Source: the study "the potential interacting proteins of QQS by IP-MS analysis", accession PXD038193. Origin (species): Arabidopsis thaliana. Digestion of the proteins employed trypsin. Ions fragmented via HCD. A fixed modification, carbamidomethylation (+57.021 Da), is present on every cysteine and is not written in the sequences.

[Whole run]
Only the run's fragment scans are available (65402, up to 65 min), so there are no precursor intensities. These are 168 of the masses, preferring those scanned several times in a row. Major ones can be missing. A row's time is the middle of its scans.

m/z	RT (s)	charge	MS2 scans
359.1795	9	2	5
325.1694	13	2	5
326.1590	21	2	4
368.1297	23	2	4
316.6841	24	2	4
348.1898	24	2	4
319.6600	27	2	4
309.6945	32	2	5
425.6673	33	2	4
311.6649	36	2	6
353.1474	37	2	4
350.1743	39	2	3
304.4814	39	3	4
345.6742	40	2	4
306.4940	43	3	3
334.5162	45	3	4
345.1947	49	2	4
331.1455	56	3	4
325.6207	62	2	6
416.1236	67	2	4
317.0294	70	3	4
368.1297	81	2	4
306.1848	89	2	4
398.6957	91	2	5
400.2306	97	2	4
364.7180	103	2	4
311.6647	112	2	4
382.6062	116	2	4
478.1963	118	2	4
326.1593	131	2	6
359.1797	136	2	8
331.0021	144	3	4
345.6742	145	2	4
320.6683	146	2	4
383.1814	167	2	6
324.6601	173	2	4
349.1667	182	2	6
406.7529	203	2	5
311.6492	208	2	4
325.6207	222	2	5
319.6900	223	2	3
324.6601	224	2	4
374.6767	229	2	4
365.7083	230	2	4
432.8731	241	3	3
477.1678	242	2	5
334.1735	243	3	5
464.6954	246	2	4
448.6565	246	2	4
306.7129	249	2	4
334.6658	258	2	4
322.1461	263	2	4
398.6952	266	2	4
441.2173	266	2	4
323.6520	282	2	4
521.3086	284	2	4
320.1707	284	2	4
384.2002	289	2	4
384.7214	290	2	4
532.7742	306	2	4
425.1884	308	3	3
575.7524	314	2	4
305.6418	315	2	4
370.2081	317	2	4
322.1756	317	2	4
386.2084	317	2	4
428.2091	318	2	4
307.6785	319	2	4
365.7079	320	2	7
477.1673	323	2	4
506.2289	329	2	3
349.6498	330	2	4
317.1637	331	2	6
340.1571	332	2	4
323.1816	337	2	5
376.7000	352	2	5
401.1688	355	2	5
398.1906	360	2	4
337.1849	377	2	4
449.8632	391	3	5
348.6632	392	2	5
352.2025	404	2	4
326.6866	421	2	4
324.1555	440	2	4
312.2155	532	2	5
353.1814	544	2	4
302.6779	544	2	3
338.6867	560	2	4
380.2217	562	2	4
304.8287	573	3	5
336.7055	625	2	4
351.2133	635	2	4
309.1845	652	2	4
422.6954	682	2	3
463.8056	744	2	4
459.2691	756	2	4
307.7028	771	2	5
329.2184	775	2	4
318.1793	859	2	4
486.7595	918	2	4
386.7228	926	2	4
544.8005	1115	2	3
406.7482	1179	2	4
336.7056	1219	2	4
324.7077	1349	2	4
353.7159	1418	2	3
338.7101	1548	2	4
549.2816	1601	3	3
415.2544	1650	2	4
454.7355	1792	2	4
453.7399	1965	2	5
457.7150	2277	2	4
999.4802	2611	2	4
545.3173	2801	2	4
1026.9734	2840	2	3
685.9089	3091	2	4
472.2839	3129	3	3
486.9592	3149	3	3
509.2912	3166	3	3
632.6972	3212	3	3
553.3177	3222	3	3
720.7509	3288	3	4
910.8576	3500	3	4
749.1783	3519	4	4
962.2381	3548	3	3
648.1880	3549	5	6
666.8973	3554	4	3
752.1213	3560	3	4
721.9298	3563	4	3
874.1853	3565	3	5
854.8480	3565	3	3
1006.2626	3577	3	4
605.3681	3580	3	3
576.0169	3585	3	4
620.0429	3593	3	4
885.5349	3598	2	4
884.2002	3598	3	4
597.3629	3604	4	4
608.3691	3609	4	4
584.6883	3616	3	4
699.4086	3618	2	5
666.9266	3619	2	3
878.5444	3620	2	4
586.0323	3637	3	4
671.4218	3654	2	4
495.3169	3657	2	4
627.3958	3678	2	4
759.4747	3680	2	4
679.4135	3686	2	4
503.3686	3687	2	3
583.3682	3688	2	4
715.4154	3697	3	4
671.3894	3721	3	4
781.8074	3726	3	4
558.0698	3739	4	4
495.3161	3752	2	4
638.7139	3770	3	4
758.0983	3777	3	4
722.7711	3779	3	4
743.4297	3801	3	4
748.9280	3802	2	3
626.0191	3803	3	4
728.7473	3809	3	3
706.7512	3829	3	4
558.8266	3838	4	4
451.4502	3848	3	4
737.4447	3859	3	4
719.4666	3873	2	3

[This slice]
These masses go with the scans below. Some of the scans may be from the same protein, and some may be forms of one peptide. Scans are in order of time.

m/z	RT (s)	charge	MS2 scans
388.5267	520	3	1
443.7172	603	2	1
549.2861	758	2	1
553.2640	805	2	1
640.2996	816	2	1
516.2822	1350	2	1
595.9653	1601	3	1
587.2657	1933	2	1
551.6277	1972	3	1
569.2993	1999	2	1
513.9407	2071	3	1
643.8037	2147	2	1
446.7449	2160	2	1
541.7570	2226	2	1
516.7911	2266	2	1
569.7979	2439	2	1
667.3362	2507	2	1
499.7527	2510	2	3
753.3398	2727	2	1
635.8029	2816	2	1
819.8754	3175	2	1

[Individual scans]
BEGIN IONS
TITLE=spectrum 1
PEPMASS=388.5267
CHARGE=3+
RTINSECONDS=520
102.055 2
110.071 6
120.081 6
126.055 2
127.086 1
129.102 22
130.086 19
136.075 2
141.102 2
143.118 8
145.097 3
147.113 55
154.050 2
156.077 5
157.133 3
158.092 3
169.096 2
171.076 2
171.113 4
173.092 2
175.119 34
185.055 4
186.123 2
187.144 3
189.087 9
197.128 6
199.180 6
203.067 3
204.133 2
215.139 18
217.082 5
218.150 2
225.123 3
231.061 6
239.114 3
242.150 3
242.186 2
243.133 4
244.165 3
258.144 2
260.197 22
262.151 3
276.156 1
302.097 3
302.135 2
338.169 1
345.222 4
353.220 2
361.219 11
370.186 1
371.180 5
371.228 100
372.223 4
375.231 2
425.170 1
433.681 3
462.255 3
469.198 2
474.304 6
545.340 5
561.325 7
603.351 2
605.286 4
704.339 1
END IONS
Fragment annotation: 156.077 = y_1, 433.681 = y_7(2+), 469.198 = y_8(2+), 239.114 = y_2-H2O, 425.170 = y_7-NH3(2+), 199.180 = a_2, 110.071 = H immonium
Call: LIAPNHTCTH
Certainty: 0.40
Not ruled out: LEESVNNTEK isolated at M+1 (prob. 0.25)
Another sequence also explains some of the peaks.

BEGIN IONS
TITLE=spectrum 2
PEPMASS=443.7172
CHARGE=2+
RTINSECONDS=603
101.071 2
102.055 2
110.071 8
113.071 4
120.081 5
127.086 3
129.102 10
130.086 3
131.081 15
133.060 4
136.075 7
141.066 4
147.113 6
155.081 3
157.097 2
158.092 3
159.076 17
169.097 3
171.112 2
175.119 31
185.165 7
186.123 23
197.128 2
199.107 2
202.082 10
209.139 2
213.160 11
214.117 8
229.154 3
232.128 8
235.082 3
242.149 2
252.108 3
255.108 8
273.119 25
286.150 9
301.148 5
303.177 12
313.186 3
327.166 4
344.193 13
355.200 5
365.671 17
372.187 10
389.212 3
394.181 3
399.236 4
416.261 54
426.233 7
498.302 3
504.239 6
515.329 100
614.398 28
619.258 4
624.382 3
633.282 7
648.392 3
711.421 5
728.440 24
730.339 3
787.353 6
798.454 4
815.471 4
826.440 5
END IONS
Fragment annotation: 175.119 = y_1, 389.212 = y_3, 504.239 = y_4, 633.282 = y_5, 730.339 = y_6, 365.671 = y_6(2+), 787.353 = y_7, 394.181 = y_7(2+), 157.097 = b_2, 158.092 = y_1-NH3, 273.119 = y_2-NH3, 372.187 = y_3-NH3, 129.102 = a_2, 102.055 = E immonium
Call: VGPEDVDR
Certainty: 0.99

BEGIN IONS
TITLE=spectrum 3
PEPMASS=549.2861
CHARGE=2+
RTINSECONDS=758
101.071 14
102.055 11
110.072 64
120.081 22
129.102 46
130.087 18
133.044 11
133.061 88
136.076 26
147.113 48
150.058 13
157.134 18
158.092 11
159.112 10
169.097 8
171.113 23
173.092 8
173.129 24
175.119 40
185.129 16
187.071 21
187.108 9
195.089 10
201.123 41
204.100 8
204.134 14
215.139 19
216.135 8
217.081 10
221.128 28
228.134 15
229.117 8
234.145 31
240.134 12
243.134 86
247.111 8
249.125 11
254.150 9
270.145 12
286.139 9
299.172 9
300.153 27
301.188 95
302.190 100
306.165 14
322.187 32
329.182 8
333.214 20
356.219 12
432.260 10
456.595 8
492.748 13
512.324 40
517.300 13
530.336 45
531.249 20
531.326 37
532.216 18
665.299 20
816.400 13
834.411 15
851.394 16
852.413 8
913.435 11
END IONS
Fragment annotation: 147.113 = y_1, 432.260 = y_3, 492.748 = y_8(2+), 185.129 = b_2, 129.102 = y_1-H2O, 130.087 = y_1-NH3, 157.134 = a_2, 101.071 = Q immonium, 102.055 = E immonium, 110.072 = H immonium
Call: LAESHQWVK
Certainty: 0.75

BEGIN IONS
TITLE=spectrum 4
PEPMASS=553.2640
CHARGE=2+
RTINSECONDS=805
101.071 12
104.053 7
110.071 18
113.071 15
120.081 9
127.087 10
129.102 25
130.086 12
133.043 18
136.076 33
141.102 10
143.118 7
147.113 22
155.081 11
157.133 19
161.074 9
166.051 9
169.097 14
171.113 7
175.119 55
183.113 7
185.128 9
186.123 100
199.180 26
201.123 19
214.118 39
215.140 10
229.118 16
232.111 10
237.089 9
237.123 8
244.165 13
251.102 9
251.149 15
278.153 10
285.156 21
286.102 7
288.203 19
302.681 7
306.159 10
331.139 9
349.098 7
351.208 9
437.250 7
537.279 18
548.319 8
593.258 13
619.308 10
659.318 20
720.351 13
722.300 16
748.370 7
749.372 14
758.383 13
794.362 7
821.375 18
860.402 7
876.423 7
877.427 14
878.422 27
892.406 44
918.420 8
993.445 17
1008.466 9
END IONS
Fragment annotation: 147.113 = y_1, 278.153 = y_2, 593.258 = y_5, 722.300 = y_6, 821.375 = y_7, 892.406 = y_8, 214.118 = b_2, 285.156 = b_3, 129.102 = y_1-H2O, 130.086 = y_1-NH3, 186.123 = a_2, 104.053 = M immonium
Call: NVAVEGEEMK
Certainty: 0.99

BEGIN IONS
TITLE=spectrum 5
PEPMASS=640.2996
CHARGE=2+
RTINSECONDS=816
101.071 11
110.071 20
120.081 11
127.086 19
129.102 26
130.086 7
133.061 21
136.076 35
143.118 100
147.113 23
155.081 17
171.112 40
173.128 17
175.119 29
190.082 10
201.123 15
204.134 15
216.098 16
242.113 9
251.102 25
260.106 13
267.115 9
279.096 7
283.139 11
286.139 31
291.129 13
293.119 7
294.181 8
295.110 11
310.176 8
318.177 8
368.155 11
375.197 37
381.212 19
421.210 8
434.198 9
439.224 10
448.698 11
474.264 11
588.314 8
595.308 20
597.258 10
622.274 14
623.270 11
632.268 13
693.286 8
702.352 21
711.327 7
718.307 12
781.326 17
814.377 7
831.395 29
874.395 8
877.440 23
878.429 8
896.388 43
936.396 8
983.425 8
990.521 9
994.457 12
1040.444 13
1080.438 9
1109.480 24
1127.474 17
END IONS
Fragment annotation: 147.113 = y_1, 204.134 = y_2, 318.177 = y_3, 375.197 = y_4, 474.264 = y_5, 588.314 = y_6, 702.352 = y_7, 831.395 = y_8, 994.457 = y_9, 1109.480 = y_10, 171.112 = b_2, 286.139 = b_3, 129.102 = y_1-H2O, 130.086 = y_1-NH3, 143.118 = a_2, 136.076 = Y immonium
Call: GIDYENNVGNGK
Certainty: 0.99

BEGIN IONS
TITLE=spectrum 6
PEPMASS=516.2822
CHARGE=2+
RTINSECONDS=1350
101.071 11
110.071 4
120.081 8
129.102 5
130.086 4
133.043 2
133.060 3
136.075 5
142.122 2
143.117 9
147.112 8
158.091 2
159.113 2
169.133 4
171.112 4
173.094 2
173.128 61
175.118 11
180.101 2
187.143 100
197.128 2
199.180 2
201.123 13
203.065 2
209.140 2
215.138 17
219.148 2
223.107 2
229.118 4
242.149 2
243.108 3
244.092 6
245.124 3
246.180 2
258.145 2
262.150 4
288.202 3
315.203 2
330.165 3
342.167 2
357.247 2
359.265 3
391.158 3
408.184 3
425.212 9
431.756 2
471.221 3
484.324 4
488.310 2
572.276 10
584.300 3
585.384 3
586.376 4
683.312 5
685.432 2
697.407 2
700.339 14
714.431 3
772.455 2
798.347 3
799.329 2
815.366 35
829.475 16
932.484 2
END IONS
Fragment annotation: 147.112 = y_1, 357.247 = y_3, 685.432 = y_6, 932.484 = y_8, 129.102 = y_1-H2O, 130.086 = y_1-NH3, 159.113 = a_2, 133.043 = C(cam) immonium
Call: VSCLTNPLK
Certainty: 0.90
Another precursor seems to contribute: TLDQFYSR (2+, m/z 515.25): 175.118 = y_1, 215.138 = b_2, 262.150 = y_2, 330.165 = b_3, 425.212 = y_3, 700.339 = y_5, 815.366 = y_6

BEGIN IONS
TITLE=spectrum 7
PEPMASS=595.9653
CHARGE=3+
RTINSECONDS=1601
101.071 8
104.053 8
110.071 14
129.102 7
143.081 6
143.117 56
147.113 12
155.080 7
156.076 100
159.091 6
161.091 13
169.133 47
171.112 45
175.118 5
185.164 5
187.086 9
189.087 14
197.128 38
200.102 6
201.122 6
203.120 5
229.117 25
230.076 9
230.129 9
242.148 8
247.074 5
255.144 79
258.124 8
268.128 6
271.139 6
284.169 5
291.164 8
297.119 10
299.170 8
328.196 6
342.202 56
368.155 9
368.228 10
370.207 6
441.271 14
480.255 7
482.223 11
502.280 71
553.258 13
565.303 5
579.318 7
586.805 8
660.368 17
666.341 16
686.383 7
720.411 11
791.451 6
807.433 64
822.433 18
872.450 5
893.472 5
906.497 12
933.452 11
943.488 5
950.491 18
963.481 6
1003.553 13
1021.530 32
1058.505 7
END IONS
Fragment annotation: 147.113 = y_1, 284.169 = y_2, 686.383 = y_6, 872.450 = y_8, 943.488 = y_9, 1058.505 = y_10, 200.102 = b_2, 129.102 = y_1-H2O, 370.207 = y_7-H2O(2+), 297.119 = b_4-NH3, 368.155 = b_5-NH3, 480.255 = b_6-H2O, 579.318 = b_7-H2O, 101.071 = a_1, 104.053 = M immonium, 110.071 = H immonium
Call: QAGGAIVMDADATSTLHK
Certainty: 0.90
Another precursor seems to contribute: AVAGAGVLAGYDK (2+, m/z 596.32): 171.112 = b_2, 242.148 = b_3, 299.170 = b_4, 482.223 = y_4, 553.258 = y_5, 666.341 = y_6, 822.433 = y_8, 893.472 = y_9, 950.491 = y_10, 1021.530 = y_11

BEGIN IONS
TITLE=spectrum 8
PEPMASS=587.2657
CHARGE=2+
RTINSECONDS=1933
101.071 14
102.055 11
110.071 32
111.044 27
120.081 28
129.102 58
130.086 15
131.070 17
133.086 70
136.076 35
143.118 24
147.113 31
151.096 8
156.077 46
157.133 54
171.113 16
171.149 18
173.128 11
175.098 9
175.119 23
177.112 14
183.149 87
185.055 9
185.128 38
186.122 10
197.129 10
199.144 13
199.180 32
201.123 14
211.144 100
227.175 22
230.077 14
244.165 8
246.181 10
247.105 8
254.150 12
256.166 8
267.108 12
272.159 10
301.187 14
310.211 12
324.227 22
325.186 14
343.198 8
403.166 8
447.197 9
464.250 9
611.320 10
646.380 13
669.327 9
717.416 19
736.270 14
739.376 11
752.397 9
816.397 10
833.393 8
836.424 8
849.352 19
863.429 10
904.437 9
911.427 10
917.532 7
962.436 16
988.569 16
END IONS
Fragment annotation: 147.113 = y_1, 246.181 = y_2, 669.327 = y_5, 816.397 = y_6, 230.077 = b_2, 129.102 = y_1-H2O, 130.086 = y_1-NH3, 752.397 = y_6-CH4SO, 101.071 = Q immonium, 102.055 = E immonium, 120.081 = F immonium
Call: DNQFEM(ox)FVK
Certainty: 0.90
Another precursor seems to contribute: AIASLAGETIVK (2+, m/z 586.85): 185.128 = b_2, 256.166 = b_3, 343.198 = b_4, 646.380 = y_6, 717.416 = y_7, 917.532 = y_9, 988.569 = y_10

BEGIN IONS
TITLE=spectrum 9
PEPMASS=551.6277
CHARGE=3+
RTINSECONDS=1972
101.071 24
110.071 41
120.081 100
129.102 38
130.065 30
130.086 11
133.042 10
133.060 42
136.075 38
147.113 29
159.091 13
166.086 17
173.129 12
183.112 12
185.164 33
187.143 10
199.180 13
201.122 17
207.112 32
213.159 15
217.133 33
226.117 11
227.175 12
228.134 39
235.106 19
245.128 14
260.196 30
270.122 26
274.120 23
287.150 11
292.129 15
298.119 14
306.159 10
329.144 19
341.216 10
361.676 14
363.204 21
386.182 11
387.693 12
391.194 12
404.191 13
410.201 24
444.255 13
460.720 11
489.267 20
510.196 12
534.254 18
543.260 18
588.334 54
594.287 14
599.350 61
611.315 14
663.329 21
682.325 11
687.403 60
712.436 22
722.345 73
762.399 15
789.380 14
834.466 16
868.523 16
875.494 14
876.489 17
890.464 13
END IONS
Fragment annotation: 147.113 = y_1, 260.196 = y_2, 489.267 = y_4, 588.334 = y_5, 687.403 = y_6, 834.466 = y_7, 213.159 = b_2, 594.287 = b_5, 722.345 = b_6, 361.676 = b_6(2+), 410.201 = b_7(2+), 129.102 = y_1-H2O, 130.086 = y_1-NH3, 185.164 = a_2, 329.144 = int(VND), 510.196 = int(HEDQ), 101.071 = Q immonium, 110.071 = H immonium, 120.081 = F immonium
Call: VIHEDQPFVVNDLK
Certainty: 0.99

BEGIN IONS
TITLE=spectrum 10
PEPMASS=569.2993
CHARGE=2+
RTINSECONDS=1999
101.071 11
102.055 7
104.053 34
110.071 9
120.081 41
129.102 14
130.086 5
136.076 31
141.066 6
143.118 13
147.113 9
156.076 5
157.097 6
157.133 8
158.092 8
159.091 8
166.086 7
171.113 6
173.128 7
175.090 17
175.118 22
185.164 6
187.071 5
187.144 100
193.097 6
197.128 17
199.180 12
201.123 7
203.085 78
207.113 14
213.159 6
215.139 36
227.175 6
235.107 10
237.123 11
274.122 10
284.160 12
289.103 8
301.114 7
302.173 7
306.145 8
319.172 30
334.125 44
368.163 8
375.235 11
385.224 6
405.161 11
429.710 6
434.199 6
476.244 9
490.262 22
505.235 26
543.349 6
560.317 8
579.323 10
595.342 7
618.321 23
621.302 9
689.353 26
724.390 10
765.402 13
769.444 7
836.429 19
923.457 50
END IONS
Fragment annotation: 175.118 = y_1, 319.172 = y_3, 434.199 = y_4, 505.235 = y_5, 618.321 = y_6, 689.353 = y_7, 836.429 = y_8, 923.457 = y_9, 215.139 = b_2, 302.173 = b_3, 158.092 = y_1-NH3, 197.128 = b_2-H2O, 284.160 = b_3-H2O, 187.144 = a_2, 173.128 = int(LS-CO), 187.071 = int(AD), 201.123 = int(LS), 207.113 = int(SF-CO), 235.107 = int(SF), 306.145 = int(SFA), 120.081 = F immonium
Call: TLSFAIADGSR
Certainty: 0.99

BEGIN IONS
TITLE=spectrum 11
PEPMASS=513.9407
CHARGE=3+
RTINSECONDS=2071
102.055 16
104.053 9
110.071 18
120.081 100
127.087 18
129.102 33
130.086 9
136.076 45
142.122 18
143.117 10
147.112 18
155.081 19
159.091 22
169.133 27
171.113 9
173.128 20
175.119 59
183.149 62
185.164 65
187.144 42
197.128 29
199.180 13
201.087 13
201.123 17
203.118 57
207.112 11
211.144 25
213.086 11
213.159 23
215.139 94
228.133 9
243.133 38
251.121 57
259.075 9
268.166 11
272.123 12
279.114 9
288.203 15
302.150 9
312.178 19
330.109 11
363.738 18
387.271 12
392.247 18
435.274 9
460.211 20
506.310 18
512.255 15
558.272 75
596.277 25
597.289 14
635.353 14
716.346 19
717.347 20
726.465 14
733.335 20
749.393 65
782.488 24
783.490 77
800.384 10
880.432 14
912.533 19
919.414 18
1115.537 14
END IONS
Fragment annotation: 175.119 = y_1, 596.277 = y_5, 733.335 = y_6, 919.414 = y_7, 460.211 = y_7(2+), 1115.537 = y_9, 558.272 = y_9(2+), 215.139 = b_2, 197.128 = b_2-H2O, 187.144 = a_2, 110.071 = H immonium, 136.076 = Y immonium, 159.091 = W immonium
Call: ITPLPVWHGSNYR
Certainty: 0.99

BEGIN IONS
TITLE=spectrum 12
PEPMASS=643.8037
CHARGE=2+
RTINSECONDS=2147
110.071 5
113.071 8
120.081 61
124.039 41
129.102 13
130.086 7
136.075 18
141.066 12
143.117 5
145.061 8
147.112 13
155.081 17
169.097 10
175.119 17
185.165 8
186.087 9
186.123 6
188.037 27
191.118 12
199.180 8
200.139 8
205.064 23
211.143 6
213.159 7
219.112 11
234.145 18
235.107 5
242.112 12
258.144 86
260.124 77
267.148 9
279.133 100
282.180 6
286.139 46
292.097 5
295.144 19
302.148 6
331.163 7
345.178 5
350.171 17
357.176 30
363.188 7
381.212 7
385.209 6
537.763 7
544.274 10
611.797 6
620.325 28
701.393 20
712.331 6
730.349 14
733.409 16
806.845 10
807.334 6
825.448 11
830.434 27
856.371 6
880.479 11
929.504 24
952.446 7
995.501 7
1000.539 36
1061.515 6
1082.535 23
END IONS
Fragment annotation: 147.112 = y_1, 234.145 = y_2, 363.188 = y_3, 620.325 = y_6, 733.409 = y_7, 880.479 = y_8, 995.501 = y_9, 1082.535 = y_10, 205.064 = b_2, 292.097 = b_3, 129.102 = y_1-H2O, 130.086 = y_1-NH3, 345.178 = y_3-H2O, 141.066 = b_2-CH4SO, 611.797 = precursor-CH4SO(2+), 258.144 = int(LGS), 120.081 = F immonium
Call: GM(ox)SDFLGSLESK
Certainty: 0.99

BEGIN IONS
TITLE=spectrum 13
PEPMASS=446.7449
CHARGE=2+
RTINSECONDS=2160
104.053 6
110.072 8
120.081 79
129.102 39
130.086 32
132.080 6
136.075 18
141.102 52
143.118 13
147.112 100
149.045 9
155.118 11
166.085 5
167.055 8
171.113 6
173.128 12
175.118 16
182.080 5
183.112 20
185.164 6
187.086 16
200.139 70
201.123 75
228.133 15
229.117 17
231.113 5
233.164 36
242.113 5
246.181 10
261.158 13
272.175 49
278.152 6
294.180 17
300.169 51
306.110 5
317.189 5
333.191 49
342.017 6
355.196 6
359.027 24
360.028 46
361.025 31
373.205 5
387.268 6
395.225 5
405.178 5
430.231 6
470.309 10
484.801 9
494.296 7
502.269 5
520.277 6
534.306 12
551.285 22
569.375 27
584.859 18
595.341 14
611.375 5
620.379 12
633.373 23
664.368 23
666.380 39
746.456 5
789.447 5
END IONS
Fragment annotation: 147.112 = y_1, 246.181 = y_2, 551.285 = y_5, 664.368 = y_6, 229.117 = b_2, 129.102 = y_1-H2O, 130.086 = y_1-NH3, 201.123 = a_2, 306.110 = int(SSM), 405.178 = int(SSMV), 104.053 = M immonium
Call: DLISSMVK
Certainty: 0.65

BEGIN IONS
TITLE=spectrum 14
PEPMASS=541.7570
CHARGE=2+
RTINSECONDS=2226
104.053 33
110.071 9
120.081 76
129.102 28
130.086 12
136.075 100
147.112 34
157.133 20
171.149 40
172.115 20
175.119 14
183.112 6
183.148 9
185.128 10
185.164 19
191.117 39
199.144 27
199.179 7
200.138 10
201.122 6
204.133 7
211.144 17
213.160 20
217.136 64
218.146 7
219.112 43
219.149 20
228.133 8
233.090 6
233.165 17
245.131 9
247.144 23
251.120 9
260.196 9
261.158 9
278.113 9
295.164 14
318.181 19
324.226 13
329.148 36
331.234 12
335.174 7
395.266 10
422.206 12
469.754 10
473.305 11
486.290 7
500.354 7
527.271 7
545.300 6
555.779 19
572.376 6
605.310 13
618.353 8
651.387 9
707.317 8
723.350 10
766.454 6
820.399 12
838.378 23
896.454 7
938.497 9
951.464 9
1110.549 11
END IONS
Fragment annotation: 147.112 = y_1, 204.133 = y_2, 335.174 = y_3, 422.206 = y_4, 723.350 = y_7, 838.378 = y_8, 951.464 = y_9, 245.131 = b_2, 129.102 = y_1-H2O, 130.086 = y_1-NH3, 217.136 = a_2, 104.053 = M immonium
Call: MLDGMLSMGK
Certainty: 0.99

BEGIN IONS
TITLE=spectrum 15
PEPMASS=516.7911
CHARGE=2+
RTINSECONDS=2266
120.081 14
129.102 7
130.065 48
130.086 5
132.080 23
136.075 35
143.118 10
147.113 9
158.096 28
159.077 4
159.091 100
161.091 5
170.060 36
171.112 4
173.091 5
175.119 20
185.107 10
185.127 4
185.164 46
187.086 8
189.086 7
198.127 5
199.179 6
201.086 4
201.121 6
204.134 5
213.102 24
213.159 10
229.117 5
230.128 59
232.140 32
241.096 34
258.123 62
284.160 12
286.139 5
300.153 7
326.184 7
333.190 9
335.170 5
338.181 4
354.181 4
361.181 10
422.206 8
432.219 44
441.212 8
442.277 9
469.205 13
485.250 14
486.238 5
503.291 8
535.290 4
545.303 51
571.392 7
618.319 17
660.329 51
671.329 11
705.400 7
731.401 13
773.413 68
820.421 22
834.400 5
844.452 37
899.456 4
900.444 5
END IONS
Fragment annotation: 147.113 = y_1, 204.134 = y_2, 335.170 = y_3, 422.206 = y_4, 535.290 = y_5, 705.400 = y_7, 820.421 = y_8, 213.159 = b_2, 129.102 = y_1-H2O, 130.086 = y_1-NH3, 185.164 = a_2
Call: LVDGLLSMGK
Certainty: 0.90
Another precursor seems to contribute: WALDIAEGR (2+, m/z 515.77): 175.119 = y_1, 232.140 = y_2, 258.123 = b_2, 361.181 = y_3, 432.219 = y_4, 545.303 = y_5, 660.329 = y_6, 773.413 = y_7, 844.452 = y_8

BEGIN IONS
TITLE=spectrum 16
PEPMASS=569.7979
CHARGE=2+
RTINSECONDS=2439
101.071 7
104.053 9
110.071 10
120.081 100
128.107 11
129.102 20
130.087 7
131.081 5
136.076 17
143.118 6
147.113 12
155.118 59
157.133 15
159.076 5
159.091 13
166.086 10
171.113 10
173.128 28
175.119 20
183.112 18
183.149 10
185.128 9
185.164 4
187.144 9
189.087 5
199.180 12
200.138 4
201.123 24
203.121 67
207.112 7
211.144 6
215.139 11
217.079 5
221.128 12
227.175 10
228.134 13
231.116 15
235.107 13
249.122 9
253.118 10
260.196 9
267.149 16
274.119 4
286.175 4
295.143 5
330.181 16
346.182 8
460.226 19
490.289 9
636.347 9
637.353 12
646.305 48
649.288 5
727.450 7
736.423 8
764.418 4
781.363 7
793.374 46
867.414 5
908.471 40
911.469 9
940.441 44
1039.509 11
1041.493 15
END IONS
Fragment annotation: 147.113 = y_1, 260.196 = y_2, 490.289 = y_4, 637.353 = y_5, 736.423 = y_6, 908.471 = y_8, 1039.509 = y_9, 231.116 = b_2, 129.102 = y_1-H2O, 130.087 = y_1-NH3, 203.121 = a_2, 104.053 = M immonium, 120.081 = F immonium
Call: VMGDVFTELK
Certainty: 0.90

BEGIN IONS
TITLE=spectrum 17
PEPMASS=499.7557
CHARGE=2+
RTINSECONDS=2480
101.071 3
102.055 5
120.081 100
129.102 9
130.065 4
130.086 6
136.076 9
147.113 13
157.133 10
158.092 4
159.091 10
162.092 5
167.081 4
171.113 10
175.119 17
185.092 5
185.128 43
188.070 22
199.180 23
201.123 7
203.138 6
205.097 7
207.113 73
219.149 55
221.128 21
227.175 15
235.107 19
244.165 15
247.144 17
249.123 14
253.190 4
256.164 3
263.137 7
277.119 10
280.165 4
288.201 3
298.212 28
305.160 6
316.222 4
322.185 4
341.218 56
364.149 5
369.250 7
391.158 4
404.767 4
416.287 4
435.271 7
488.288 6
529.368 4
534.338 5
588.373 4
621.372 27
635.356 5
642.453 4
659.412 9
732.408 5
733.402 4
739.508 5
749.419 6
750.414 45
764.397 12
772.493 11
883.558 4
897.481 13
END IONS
Fragment annotation: 175.119 = y_1, 322.185 = y_2, 435.271 = y_3, 635.356 = y_5, 764.397 = y_6, 235.107 = b_2, 364.149 = b_3, 158.092 = y_1-NH3, 305.160 = y_2-NH3, 207.113 = a_2, 102.055 = E immonium, 120.081 = F immonium
Call: FSEAEIFR
Certainty: 0.50

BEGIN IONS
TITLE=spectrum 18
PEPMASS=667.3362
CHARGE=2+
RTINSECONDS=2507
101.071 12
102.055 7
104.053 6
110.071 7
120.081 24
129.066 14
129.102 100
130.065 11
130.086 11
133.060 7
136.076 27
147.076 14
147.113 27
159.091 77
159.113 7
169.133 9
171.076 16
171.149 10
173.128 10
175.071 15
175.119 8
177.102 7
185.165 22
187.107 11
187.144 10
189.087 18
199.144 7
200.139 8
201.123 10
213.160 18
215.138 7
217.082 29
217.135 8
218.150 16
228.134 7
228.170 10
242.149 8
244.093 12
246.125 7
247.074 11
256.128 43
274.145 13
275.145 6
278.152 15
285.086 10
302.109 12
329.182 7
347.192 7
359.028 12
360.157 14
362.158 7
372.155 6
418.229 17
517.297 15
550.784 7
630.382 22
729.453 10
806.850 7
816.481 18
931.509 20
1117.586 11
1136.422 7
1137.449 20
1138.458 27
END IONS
Fragment annotation: 147.113 = y_1, 218.150 = y_2, 347.192 = y_3, 418.229 = y_4, 517.297 = y_5, 630.382 = y_6, 729.453 = y_7, 816.481 = y_8, 931.509 = y_9, 1117.586 = y_10, 217.082 = b_2, 129.102 = y_1-H2O, 130.086 = y_1-NH3, 200.139 = y_2-H2O, 201.123 = y_2-NH3, 329.182 = y_3-H2O, 550.784 = y_10-NH3(2+), 189.087 = a_2, 102.055 = E immonium, 159.091 = W immonium
Call: TDWDSVIVAEAK
Certainty: 0.99

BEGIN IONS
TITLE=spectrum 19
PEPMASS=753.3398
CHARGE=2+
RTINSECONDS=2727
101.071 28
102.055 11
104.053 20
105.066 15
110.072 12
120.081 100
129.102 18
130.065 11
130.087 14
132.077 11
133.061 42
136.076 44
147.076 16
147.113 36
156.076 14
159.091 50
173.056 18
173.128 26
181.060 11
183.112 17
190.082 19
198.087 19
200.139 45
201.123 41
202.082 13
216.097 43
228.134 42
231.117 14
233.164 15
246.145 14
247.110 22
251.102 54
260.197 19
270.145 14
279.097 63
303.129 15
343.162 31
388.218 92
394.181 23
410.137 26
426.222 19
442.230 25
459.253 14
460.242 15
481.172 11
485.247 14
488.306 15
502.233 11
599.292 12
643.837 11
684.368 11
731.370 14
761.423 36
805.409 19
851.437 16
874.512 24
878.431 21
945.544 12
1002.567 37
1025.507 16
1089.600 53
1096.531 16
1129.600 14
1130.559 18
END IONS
Fragment annotation: 147.113 = y_1, 388.218 = y_4, 459.253 = y_5, 731.370 = y_8, 878.431 = y_9, 1025.507 = y_10, 1096.531 = y_11, 279.097 = b_2, 410.137 = b_3, 481.172 = b_4, 129.102 = y_1-H2O, 130.087 = y_1-NH3, 442.230 = y_5-NH3, 251.102 = a_2, 104.053 = M immonium, 120.081 = F immonium, 136.076 = Y immonium
Call: DYMAFFNSAAPGSK
Certainty: 0.99

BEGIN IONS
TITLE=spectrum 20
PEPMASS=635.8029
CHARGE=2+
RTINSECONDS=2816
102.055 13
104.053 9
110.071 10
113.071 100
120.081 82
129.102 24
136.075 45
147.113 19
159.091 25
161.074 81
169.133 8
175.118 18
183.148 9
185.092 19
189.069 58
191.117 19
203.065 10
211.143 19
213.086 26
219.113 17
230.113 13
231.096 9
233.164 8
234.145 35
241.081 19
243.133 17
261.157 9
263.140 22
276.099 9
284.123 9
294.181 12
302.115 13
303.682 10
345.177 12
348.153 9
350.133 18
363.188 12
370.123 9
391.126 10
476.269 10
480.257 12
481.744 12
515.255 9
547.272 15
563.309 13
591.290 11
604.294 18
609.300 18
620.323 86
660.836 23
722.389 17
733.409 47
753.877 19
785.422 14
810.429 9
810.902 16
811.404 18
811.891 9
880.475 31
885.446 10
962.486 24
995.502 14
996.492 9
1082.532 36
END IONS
Against scan 12, the neutral mass is about 16.00 Da lighter. Shared peaks include scan 12's y_1, y_2, y_3, y_6, y_7, y_8, y_9 and y_10. Moved by the same mass: scan 12's b_2 to 189.069, b_3 to 276.099.
Fragment annotation: 147.113 = y_1, 234.145 = y_2, 363.188 = y_3, 476.269 = y_4, 563.309 = y_5, 620.323 = y_6, 733.409 = y_7, 880.475 = y_8, 995.502 = y_9, 1082.532 = y_10, 189.069 = b_2, 276.099 = b_3, 391.126 = b_4, 129.102 = y_1-H2O, 345.177 = y_3-H2O, 161.074 = a_2, 203.065 = int(SD), 233.164 = int(FL-CO), 243.133 = int(LE), 261.157 = int(FL), 350.133 = int(SDF), 102.055 = E immonium, 104.053 = M immonium, 120.081 = F immonium
Call: GMSDFLGSLESK
Certainty: 0.99

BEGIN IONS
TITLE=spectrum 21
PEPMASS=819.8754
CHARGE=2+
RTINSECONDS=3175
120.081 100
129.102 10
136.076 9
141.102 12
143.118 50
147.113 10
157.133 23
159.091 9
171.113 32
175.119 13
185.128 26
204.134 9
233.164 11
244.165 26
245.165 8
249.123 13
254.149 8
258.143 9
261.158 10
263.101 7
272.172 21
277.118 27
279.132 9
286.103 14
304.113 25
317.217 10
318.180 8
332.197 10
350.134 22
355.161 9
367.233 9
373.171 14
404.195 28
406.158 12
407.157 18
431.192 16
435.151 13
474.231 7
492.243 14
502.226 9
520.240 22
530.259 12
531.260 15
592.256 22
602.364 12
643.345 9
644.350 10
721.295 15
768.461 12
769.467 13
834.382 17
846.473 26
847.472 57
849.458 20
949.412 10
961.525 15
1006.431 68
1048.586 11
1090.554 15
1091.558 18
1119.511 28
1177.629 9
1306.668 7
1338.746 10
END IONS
Fragment annotation: 147.113 = y_1, 244.165 = y_2, 404.195 = y_3, 592.256 = y_5, 721.295 = y_6, 834.382 = y_7, 949.412 = y_8, 1006.431 = y_9, 1119.511 = y_10, 171.113 = b_2, 258.143 = b_3, 373.171 = b_4, 520.240 = b_5, 129.102 = y_1-H2O, 355.161 = b_4-H2O, 502.226 = b_5-H2O, 143.118 = a_2, 492.243 = a_5, 233.164 = int(FL-CO), 261.158 = int(FL), 263.101 = int(DF), 318.180 = int(FLG), 350.134 = int(SDF), 431.192 = int(LEGM), 120.081 = F immonium
Call: GISDFLGDLEGMCPK
Certainty: 0.99

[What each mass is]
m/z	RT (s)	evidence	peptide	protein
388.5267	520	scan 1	LIAPNHTCTH (only a guess)	ALATS, if the peptide is right
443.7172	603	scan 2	VGPEDVDR	ALATS
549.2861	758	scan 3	LAESHQWVK (uncertain)	IBR5, if the peptide is right
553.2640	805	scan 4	NVAVEGEEMK	LIL3.1
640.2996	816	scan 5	GIDYENNVGNGK	DUF1216 domain-containing protein (A0A178UDU7)
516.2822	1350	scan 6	VSCLTNPLK	Metallo-beta-lactamase domain-containing protein (A0A654F6W7)
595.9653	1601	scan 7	QAGGAIVMDADATSTLHK	ALATS
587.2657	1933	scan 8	DNQFEM(ox)FVK	DUF1216 domain-containing protein (A0A178UDU7)
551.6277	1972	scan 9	VIHEDQPFVVNDLK	Metallo-beta-lactamase domain-containing protein (A0A654F6W7)
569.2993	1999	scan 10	TLSFAIADGSR	ALATS
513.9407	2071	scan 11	ITPLPVWHGSNYR	Metallo-beta-lactamase domain-containing protein (A0A654F6W7)
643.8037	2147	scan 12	GM(ox)SDFLGSLESK	DUF1216 domain-containing protein (A0A178UDU7)
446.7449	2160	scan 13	DLISSMVK (uncertain)	DUF1216 domain-containing protein (A0A178UDU7), if the peptide is right
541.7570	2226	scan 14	MLDGMLSMGK	DUF1216 domain-containing protein (A0A178UDU7)
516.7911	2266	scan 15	LVDGLLSMGK	DUF1216 domain-containing protein (A0A178UDU7)
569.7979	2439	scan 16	VMGDVFTELK	ALATS
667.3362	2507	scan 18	TDWDSVIVAEAK	LIL3.1
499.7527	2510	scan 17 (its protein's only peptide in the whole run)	FSEAEIFR (only a guess)	non-specific serine/threonine protein kinase (A0A5S9XRJ4), if the peptide is right (rests on one peptide)
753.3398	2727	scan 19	DYMAFFNSAAPGSK	DUF1216 domain-containing protein (A0A178UDU7)
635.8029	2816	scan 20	GMSDFLGSLESK	DUF1216 domain-containing protein (A0A178UDU7)
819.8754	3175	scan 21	GISDFLGDLEGMCPK	DUF1216 domain-containing protein (A0A178UDU7)

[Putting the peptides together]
- Scans 2, 7, 10 and 16: 4 peptides of Alanine--tRNA ligase (ALATS, P36428). These scans cover residues 336-343, 357-367, 409-418 and 511-528 of its 1003 residues. Scan 1 may belong here too.
- Scans 4 and 18: 2 peptides of Light-harvesting complex-like protein 3 isotype 1, chloroplastic (LIL3.1, Q9SYX1). These scans cover residues 85-94 and 123-134 of its 262 residues.
- Scans 5, 8, 12, 14, 15, 19, 20 and 21: 7 peptides of DUF1216 domain-containing protein (At5g61720, A0A178UDU7). These scans cover residues 49-63, 76-98, 123-132, 231-242, 301-310 and 363-374 of its 390 residues. Scan 13 may belong here too.
- Scans 6, 9 and 11: 3 peptides of Metallo-beta-lactamase domain-containing protein (AN1_LOCUS12735, A0A654F6W7). These scans cover residues 94-102 and 229-255 of its 361 residues.